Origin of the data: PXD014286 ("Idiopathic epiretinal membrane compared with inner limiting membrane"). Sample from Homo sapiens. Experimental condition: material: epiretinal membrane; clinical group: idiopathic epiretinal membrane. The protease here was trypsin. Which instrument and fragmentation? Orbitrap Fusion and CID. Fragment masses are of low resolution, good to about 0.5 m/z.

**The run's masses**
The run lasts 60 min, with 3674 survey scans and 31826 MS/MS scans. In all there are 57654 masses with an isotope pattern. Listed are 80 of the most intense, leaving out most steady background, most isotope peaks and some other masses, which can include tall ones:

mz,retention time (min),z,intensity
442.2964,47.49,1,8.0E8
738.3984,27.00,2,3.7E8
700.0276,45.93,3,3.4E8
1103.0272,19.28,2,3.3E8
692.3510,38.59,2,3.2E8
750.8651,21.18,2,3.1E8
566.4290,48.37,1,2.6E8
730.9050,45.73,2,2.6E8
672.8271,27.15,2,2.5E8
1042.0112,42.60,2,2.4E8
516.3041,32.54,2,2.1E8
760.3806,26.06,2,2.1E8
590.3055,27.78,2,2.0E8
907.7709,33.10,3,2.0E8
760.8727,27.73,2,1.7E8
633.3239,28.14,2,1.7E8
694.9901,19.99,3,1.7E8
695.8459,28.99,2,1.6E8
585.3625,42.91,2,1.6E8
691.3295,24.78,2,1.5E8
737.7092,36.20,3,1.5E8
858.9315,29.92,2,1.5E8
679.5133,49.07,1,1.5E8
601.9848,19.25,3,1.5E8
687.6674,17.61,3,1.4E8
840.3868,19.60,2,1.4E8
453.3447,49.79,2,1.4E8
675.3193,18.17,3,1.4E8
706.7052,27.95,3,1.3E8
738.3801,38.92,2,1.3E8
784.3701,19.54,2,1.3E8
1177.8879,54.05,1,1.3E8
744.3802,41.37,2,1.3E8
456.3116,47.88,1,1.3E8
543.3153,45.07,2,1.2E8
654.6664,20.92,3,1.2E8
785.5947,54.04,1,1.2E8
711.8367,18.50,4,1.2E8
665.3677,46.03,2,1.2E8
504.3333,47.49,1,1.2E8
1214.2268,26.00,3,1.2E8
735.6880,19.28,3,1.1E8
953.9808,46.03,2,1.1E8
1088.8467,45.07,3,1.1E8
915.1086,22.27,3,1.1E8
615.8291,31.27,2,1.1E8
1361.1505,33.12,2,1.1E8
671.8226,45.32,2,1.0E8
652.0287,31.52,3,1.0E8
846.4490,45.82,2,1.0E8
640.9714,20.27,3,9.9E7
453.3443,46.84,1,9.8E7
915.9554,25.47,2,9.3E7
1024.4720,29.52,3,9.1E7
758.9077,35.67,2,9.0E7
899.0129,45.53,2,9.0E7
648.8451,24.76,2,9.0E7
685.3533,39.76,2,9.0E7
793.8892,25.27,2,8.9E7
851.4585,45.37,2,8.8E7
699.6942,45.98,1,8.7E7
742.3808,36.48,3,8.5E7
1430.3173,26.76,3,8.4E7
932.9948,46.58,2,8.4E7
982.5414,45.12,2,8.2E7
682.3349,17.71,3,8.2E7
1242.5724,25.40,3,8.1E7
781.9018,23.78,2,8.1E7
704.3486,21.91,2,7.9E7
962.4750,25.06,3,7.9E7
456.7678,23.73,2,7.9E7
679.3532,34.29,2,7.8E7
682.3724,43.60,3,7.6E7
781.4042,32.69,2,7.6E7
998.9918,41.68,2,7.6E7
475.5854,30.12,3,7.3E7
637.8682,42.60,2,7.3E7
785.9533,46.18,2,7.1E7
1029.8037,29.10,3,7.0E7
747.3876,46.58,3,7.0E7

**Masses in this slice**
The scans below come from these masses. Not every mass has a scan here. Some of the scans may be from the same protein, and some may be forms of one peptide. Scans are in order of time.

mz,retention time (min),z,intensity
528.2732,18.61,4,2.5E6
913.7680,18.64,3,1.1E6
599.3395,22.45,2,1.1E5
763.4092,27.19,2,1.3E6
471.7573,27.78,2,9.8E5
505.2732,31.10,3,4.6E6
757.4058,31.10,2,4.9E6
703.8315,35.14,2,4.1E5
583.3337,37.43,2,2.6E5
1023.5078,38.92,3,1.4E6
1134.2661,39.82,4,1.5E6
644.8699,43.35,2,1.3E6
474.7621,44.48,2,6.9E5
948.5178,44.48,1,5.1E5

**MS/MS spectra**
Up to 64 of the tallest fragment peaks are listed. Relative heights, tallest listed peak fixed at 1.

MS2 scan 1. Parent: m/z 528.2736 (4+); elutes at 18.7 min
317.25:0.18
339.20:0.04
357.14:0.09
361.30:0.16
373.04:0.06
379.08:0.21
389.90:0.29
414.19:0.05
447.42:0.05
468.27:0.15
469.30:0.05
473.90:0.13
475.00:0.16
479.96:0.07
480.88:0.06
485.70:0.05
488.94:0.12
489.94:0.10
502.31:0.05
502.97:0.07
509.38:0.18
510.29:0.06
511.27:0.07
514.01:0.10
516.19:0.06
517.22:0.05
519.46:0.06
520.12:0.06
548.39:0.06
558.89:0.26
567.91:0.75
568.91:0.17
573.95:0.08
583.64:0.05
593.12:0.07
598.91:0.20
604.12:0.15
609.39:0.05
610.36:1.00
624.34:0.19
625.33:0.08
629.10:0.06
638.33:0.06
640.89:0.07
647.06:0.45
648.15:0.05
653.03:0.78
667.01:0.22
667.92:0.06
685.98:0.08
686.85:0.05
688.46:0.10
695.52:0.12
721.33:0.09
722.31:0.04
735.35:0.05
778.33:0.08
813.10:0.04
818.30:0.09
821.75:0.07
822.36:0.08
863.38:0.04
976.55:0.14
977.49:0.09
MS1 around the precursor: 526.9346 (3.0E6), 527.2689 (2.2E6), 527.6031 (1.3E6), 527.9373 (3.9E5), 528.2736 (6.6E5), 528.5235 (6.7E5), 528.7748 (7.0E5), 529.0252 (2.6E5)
Best hit: GPQGKPGLAGLP(+15.99)GADGPP(+15.99)GHP(+15.99)GK
Posterior probability: 65%
Lower-ranked matches: other - 35%
From: Collagen alpha-1(XI) chain (COL11A1, P12107), if the peptide is right
Fragment annotation: 317.25 y3 | 361.30 y7(2+) | 379.08 y12(3+) | 389.90 y8(2+) | 468.27 b5 | 469.30 b5 13C | 488.94 b11(2+) | 558.89 y12-H2O(2+) | 567.91 y12(2+) | 573.95 b13(2+) | 598.91 b20(3+) | 609.39 b14(2+) | 610.36 y20(3+) | 624.34 y6 | 625.33 y6 13C | 653.03 y14(2+) | 667.01 b15(2+) | 688.46 y15(2+) | 695.52 b16(2+) | 721.33 y7 | 722.31 y7 13C | 778.33 y8 | 976.55 b11 | 977.49 b11 13C

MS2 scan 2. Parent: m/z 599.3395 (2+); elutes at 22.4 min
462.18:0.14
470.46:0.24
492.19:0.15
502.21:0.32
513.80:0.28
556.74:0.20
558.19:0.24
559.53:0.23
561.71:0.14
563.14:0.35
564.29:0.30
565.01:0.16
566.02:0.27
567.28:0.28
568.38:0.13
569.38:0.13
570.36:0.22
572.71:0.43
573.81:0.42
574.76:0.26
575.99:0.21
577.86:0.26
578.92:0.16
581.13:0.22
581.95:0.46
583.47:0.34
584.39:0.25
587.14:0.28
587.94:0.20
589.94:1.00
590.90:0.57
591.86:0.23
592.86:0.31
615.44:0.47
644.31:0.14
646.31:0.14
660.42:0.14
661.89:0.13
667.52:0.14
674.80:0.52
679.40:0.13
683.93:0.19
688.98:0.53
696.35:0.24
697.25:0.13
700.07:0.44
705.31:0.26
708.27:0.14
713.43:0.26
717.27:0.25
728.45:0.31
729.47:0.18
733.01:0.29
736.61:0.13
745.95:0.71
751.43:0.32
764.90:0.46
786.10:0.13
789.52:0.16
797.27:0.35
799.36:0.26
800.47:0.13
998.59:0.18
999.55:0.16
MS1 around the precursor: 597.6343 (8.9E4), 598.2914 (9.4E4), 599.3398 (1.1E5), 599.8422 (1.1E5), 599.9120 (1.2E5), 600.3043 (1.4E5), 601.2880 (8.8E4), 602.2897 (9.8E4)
Best hit: AQAQAILQQAR
Posterior probability: 95%
From: Collagen alpha-1(XI) chain (COL11A1, P12107) (or a close relative)
Fragment annotation: 502.21 y4 | 583.47 b6 | 615.44 y5 | 679.40 b7-NH3 | 696.35 b7 | 697.25 b7 13C | 728.45 y6 | 729.47 y6 13C | 799.36 y7 | 800.47 y7 13C | 998.59 y9

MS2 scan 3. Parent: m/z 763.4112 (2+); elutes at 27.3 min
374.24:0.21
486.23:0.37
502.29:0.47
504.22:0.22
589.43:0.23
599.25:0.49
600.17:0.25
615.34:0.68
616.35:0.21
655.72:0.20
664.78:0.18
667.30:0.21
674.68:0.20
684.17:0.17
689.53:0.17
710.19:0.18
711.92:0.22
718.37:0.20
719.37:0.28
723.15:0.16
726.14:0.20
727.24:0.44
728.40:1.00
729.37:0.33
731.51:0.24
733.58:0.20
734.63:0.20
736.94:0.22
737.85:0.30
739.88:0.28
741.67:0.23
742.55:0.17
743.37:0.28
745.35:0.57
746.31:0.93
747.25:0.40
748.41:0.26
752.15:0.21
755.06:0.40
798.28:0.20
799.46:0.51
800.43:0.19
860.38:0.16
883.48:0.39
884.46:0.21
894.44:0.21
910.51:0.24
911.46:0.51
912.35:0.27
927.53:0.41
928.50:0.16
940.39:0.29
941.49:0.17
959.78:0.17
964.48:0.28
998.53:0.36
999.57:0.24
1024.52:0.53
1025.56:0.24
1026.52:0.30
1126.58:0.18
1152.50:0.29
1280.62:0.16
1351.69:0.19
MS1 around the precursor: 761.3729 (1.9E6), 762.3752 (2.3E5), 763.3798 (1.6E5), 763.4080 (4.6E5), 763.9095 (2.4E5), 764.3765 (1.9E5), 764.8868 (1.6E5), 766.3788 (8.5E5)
Relative to scan 2, this peptide measures about 328.14 Da heavier. Recurring here: that scan's y4, y5, y6, y7 and y9. Shifted by that mass: scan 2's b6 to 911.46 (b9 here), b7 to 1024.52 (b10 here).
Best hit: AQEAQAQAILQQAR
Posterior probability: 99%
From: Collagen alpha-1(XI) chain (COL11A1, P12107) (or a close relative)
Fragment annotation: 374.24 y3 | 502.29 y4 | 599.25 b6 | 600.17 b6 13C | 615.34 y5 | 616.35 y5 13C | 710.19 b7-NH3 | 727.24 b7 | 728.40 y6 | 729.37 y6 13C | 798.28 b8 | 799.46 y7 | 800.43 y7 13C | 894.44 b9-NH3 | 910.51 y8-NH3 | 911.46 b9 | 912.35 b9 13C | 927.53 y8 | 928.50 y8 13C | 998.53 y9 | 999.57 y9 13C | 1024.52 b10 | 1025.56 b10 13C | 1126.58 y10 | 1152.50 b11 | 1280.62 b12 | 1351.69 b13

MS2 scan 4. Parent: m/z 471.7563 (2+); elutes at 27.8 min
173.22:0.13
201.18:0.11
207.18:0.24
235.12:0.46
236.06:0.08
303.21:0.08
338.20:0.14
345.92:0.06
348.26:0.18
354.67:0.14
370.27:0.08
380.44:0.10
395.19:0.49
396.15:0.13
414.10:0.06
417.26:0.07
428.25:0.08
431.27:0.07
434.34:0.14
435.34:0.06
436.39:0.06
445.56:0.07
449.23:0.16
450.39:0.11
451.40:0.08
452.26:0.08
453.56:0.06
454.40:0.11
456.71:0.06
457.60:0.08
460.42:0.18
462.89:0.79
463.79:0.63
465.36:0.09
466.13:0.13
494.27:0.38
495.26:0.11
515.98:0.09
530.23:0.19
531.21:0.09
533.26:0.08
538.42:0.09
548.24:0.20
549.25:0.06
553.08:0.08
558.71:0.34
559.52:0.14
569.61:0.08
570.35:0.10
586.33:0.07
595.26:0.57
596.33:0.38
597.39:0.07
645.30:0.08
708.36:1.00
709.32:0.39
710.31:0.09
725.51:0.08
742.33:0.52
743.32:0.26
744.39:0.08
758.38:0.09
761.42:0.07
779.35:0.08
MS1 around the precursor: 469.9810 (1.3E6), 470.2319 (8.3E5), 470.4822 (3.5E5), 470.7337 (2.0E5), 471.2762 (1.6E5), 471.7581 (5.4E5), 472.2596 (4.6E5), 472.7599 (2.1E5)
Best hit: AIYLSGYR
Posterior probability: 45%
Lower-ranked matches: ALYLSGYR - 45%; AYILSGYR - 10%
From: Ecto-NOX disulfide-thiol exchanger 1 (ENOX1, Q8TC92) (or a close relative)
Fragment annotation, taking the likeliest candidate: 338.20 y2 | 348.26 b3 | 395.19 y3 | 396.15 y3 13C | 462.89 p-H2O(2+) | 530.23 b5-H2O | 531.21 b5-H2O 13C | 548.24 b5 | 549.25 b5 13C | 595.26 y5 | 758.38 y6

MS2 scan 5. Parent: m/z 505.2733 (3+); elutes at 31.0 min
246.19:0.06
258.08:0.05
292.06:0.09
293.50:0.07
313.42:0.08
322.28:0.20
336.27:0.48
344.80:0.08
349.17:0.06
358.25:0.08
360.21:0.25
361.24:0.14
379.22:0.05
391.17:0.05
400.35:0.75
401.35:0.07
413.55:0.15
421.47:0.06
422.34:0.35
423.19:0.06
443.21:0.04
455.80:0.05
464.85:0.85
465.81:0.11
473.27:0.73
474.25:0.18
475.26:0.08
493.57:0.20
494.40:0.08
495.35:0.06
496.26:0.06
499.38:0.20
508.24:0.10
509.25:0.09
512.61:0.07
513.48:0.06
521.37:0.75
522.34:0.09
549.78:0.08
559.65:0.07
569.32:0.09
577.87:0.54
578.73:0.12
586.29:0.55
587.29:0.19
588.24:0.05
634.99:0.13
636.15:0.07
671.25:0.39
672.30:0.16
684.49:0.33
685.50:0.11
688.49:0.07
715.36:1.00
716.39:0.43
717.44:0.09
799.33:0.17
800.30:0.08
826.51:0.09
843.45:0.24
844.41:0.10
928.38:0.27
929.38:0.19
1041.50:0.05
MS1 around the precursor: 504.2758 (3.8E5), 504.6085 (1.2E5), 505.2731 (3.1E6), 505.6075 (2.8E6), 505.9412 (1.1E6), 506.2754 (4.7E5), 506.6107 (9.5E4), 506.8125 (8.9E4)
Best hit: TGGQELEQTGLRPK
Posterior probability: 99%
From: Putative uncharacterized protein FAM30A (FAM30A, Q9NZY2)
Fragment annotation: 336.27 y6(2+) | 349.17 b7-H2O(2+) | 358.25 b7(2+) | 400.35 y3 or y7(2+) | 422.34 b8(2+) | 455.80 y8-H2O(2+) | 464.85 y8(2+) | 499.38 p-H2O(3+) | 521.37 y9(2+) | 569.32 b6-NH3 | 586.29 b6 | 587.29 b6 13C | 671.25 y6 | 672.30 y6 13C | 684.49 b13(2+) | 715.36 b7 | 716.39 b7 13C | 799.33 y7 | 800.30 y7 13C | 843.45 b8 | 844.41 b8 13C | 928.38 y8 | 929.38 y8 13C | 1041.50 y9

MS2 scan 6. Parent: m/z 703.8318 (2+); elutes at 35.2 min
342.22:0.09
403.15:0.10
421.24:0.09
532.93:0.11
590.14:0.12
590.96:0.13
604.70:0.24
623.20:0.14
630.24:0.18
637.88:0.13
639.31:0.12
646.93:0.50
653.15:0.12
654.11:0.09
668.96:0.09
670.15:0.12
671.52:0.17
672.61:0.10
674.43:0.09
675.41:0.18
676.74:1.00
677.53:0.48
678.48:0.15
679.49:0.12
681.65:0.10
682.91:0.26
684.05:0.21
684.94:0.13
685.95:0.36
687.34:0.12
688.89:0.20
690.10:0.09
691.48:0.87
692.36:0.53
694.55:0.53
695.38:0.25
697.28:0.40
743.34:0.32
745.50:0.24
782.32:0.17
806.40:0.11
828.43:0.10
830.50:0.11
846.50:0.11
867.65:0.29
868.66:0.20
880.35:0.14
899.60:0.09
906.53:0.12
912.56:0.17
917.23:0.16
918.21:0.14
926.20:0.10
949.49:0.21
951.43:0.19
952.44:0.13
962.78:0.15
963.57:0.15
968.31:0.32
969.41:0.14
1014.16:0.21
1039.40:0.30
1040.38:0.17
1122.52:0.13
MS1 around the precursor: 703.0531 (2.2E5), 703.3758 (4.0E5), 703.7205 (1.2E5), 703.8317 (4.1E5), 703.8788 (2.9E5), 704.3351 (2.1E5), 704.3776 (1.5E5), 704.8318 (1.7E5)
Best hit: NPGVAWEYSMPR
Posterior probability: 99%
From: A disintegrin and metalloproteinase with thrombospondin motifs 16 (ADAMTS16, Q8TE57)
Fragment annotation: 403.15 y3 | 421.24 b5-H2O | 646.93 y11(2+) | 653.15 y5 | 694.55 p-H2O(2+) | 782.32 y6 | 917.23 b8 | 968.31 y7 | 969.41 y7 13C | 1039.40 y8 | 1040.38 y8 13C

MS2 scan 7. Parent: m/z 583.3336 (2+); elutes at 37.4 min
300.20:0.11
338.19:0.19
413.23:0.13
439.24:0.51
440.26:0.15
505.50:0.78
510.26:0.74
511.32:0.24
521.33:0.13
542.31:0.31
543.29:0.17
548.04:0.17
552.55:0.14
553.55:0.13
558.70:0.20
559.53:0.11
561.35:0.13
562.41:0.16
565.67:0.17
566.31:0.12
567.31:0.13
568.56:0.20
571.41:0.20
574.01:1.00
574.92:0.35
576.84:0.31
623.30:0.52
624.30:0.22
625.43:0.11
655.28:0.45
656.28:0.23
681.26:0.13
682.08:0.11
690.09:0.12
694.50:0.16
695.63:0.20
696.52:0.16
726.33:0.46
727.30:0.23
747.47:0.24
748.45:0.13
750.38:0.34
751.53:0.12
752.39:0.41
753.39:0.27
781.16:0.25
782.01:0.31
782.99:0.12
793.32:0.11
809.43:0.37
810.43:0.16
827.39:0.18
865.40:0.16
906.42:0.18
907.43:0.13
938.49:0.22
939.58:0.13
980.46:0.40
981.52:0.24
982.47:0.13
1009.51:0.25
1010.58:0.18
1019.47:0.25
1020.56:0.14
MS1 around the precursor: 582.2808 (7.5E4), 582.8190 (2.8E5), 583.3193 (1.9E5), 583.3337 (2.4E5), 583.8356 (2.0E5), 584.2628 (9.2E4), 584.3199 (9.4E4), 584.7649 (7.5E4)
Best hit: GVAEDIAHILK
Posterior probability: 98%
From: Retinol-binding protein 3 (RBP3, P10745)
Fragment annotation: 505.50 y9(2+) | 510.26 y4 | 511.32 y4 13C | 567.31 b6-H2O | 574.01 p-H2O(2+) | 694.50 y6 | 793.32 b8 | 809.43 y7 | 810.43 y7 13C | 906.42 b9 | 907.43 b9 13C | 938.49 y8 | 939.58 y8 13C | 1009.51 y9 | 1010.58 y9 13C | 1019.47 b10 | 1020.56 b10 13C

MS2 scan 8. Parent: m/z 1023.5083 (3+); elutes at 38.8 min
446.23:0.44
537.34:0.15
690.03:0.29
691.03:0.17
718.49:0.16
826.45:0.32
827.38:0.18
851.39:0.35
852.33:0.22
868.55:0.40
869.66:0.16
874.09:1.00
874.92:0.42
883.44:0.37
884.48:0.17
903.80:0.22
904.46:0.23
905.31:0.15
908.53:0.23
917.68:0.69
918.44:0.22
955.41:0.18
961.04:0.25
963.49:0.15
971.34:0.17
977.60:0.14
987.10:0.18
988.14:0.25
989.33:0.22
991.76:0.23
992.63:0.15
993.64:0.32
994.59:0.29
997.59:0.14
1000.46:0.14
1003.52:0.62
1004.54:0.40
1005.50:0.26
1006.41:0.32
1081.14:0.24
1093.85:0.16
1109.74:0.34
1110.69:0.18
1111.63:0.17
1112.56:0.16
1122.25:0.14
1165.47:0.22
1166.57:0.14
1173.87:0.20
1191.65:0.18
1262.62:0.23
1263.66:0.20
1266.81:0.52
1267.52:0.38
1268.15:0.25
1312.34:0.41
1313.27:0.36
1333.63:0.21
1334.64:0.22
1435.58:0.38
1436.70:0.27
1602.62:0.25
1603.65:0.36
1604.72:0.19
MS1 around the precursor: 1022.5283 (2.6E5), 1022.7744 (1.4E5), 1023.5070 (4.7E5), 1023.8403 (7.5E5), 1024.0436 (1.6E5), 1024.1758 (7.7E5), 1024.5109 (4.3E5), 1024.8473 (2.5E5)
Best hit: GIP(+15.99)GPVGEQGLP(+15.99)GAAGQDGPP(+15.99)GPMGP(+15.99)P(+15.99)GLP(+15.99)GLK
Posterior probability: 30%
Lower-ranked matches: other - 70%
From: Collagen alpha-1(XI) chain (COL11A1, P12107), if the peptide is right
Fragment annotation: 537.34 b6 | 690.03 y14(2+) | 718.49 y15(2+) | 826.45 y8 | 827.38 y8 13C | 851.39 b9 | 852.33 b9 13C | 868.55 y18(2+) | 883.44 y9 | 884.48 y9 13C | 903.80 y19(2+) | 908.53 b10 | 1003.52 b11-H2O | 1004.54 b11-H2O 13C | 1081.14 y23(2+) | 1093.85 b24(2+) | 1109.74 y24(2+) | 1122.25 b25(2+) | 1173.87 y25(2+) | 1191.65 b13 | 1262.62 b14 | 1266.81 y27(2+) | 1333.63 b15 | 1334.64 b15 13C | 1435.58 y15 | 1436.70 y15 13C

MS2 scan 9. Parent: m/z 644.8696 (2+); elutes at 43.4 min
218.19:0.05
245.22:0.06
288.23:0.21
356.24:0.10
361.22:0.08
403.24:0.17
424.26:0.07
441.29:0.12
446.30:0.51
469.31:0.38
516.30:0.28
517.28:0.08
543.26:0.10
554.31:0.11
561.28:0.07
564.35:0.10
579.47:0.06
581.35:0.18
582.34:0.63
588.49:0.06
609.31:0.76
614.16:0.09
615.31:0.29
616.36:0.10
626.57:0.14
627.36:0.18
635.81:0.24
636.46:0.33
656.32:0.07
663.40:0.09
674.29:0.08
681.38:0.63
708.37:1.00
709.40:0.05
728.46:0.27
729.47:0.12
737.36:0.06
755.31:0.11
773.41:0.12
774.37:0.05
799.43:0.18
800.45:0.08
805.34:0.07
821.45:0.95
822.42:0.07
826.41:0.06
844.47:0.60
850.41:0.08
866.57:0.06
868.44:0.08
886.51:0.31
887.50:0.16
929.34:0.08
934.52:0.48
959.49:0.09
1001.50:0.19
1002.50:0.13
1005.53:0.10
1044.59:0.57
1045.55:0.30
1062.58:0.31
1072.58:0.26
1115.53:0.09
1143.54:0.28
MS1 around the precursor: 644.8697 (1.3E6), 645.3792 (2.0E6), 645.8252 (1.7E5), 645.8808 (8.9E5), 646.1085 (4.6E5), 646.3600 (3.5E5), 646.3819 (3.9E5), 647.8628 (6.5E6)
Best hit: LMGTSALVLDLR
Posterior probability: 99%
From: Retinol-binding protein 3 (RBP3, P10745)
Fragment annotation: 245.22 b2 | 288.23 y2 | 403.24 y3 or b4 | 516.30 y4 | 517.28 y4 13C | 543.26 b6-H2O | 561.28 b6 | 579.47 y11-H2O(2+) | 588.49 y11(2+) | 615.31 y5 | 616.36 y5 13C | 635.81 p-H2O(2+) | 656.32 b7-H2O | 674.29 b7 | 728.46 y6 | 729.47 y6 13C | 755.31 b8-H2O | 773.41 b8 | 774.37 b8 13C | 799.43 y7 | 800.45 y7 13C | 886.51 y8 | 887.50 y8 13C | 1001.50 b10 | 1002.50 b10 13C | 1044.59 y10 | 1045.55 y10 13C

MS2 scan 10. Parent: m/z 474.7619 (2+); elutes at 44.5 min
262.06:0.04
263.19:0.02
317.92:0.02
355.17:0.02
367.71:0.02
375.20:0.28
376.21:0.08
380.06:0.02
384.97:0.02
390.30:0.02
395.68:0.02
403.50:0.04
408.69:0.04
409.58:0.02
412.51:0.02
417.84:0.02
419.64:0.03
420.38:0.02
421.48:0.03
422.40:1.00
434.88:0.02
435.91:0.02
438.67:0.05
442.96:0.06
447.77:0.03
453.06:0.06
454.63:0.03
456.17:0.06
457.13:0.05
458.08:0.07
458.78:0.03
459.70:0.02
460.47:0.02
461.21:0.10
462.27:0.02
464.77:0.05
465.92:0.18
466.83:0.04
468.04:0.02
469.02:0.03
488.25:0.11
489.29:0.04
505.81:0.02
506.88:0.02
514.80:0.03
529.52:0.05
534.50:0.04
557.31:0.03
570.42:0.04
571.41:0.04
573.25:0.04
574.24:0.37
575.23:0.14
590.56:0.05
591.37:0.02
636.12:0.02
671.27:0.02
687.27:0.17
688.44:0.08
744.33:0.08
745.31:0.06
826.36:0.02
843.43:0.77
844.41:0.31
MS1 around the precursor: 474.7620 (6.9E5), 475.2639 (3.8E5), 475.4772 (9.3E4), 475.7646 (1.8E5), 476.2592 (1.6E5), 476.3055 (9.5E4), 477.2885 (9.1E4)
Best hit: FGANAILGVS
Posterior probability: 99%
From: Alpha-enolase (ENO1, P06733) (or a close relative)
Fragment annotation: 262.06 y3 | 375.20 y4 | 376.21 y4 13C | 461.21 b5 | 462.27 b5 13C | 465.92 p-H2O(2+) | 488.25 y5 | 489.29 y5 13C | 557.31 b6-NH3 | 574.24 b6 | 575.23 b6 13C | 687.27 b7 | 688.44 b7 13C | 744.33 y8 or b8 | 826.36 b9-NH3 | 843.43 b9 | 844.41 b9 13C

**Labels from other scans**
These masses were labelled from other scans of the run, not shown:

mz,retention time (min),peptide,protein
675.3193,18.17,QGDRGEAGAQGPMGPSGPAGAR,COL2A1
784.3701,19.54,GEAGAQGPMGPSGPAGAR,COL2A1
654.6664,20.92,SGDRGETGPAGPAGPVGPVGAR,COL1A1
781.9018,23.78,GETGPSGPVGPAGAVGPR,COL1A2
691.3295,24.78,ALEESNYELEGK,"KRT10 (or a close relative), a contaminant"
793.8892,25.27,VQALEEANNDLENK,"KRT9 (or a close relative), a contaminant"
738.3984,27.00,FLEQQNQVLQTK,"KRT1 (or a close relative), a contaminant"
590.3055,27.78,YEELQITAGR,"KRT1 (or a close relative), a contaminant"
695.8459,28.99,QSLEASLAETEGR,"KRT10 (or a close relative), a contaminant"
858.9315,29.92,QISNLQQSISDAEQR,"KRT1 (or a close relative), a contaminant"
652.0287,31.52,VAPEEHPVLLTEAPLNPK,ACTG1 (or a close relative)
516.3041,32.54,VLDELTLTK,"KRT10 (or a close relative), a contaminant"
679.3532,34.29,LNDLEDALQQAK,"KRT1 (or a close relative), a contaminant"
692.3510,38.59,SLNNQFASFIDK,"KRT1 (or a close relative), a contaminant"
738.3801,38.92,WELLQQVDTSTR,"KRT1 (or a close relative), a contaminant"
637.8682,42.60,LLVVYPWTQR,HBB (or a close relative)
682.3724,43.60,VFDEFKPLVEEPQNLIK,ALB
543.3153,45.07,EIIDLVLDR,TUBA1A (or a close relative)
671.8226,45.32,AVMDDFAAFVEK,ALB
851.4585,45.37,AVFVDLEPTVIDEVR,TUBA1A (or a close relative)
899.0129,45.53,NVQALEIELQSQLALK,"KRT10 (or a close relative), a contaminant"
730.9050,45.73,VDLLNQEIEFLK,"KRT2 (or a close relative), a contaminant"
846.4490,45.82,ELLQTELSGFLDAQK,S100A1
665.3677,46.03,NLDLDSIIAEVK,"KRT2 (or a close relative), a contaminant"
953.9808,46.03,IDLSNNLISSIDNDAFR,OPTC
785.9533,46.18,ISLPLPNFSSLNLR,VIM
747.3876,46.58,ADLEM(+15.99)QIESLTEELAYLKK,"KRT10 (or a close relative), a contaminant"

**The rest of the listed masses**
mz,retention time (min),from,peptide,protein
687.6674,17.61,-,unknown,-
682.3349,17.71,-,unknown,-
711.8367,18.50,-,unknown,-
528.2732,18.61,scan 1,GPQGKPGLAGLP(+15.99)GADGPP(+15.99)GHP(+15.99)GK (uncertain),"COL11A1, if the peptide is right"
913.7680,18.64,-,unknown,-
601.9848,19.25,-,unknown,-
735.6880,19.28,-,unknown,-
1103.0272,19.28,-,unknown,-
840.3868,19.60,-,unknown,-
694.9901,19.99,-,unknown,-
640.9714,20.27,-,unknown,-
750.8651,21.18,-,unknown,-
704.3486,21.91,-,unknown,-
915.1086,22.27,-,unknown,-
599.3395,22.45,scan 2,AQAQAILQQAR,COL11A1 (or a close relative)
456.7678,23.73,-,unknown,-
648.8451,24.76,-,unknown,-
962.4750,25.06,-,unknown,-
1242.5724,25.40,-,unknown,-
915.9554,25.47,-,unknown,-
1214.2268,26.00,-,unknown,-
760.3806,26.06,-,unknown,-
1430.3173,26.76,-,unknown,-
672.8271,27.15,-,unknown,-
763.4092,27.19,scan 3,AQEAQAQAILQQAR,COL11A1 (or a close relative)
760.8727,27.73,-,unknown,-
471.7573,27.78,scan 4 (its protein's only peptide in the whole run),AIYLSGYR (I or L uncertain),ENOX1 (or a close relative) (rests on one peptide)
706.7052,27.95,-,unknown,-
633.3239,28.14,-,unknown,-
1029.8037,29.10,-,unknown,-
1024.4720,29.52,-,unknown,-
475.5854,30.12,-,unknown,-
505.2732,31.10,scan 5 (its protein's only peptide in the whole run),TGGQELEQTGLRPK,FAM30A (rests on one peptide)
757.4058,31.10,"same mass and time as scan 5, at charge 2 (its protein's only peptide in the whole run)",TGGQELEQTGLRPK,FAM30A (rests on one peptide)
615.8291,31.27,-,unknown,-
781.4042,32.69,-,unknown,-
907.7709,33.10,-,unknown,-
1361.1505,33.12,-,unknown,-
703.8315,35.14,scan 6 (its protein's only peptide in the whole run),NPGVAWEYSMPR,ADAMTS16 (rests on one peptide)
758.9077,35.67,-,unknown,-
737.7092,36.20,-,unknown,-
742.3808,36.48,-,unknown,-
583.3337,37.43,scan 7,GVAEDIAHILK,RBP3
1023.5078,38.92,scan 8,GIP(+15.99)GPVGEQGLP(+15.99)GAAGQDGPP(+15.99)GPMGP(+15.99)P(+15.99)GLP(+15.99)GLK (only a guess),"COL11A1, if the peptide is right"
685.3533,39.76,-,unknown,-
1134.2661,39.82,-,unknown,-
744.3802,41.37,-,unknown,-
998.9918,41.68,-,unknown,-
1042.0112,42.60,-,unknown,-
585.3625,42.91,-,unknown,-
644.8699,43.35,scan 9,LMGTSALVLDLR,RBP3
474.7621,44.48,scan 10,FGANAILGVS,ENO1 (or a close relative)
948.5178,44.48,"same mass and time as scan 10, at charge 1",FGANAILGVS,ENO1 (or a close relative)
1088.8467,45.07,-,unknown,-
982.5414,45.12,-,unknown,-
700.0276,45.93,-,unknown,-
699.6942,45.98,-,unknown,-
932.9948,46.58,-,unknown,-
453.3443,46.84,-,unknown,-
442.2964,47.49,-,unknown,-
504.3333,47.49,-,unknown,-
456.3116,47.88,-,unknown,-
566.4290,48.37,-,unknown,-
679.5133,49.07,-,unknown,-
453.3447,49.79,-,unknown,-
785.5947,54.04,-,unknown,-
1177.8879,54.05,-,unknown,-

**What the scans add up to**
- Scans 2 and 3: 2 peptides of Collagen alpha-1(XI) chain (COL11A1, P12107). These scans cover residues 511-524 of its 1806 residues. Each could also come from a close relative. Scans 1 and 8 may belong here too.
- Scans 7 and 9: 2 peptides of Retinol-binding protein 3 (RBP3, P10745). These scans cover residues 159-170 and 237-247 of its 1247 residues.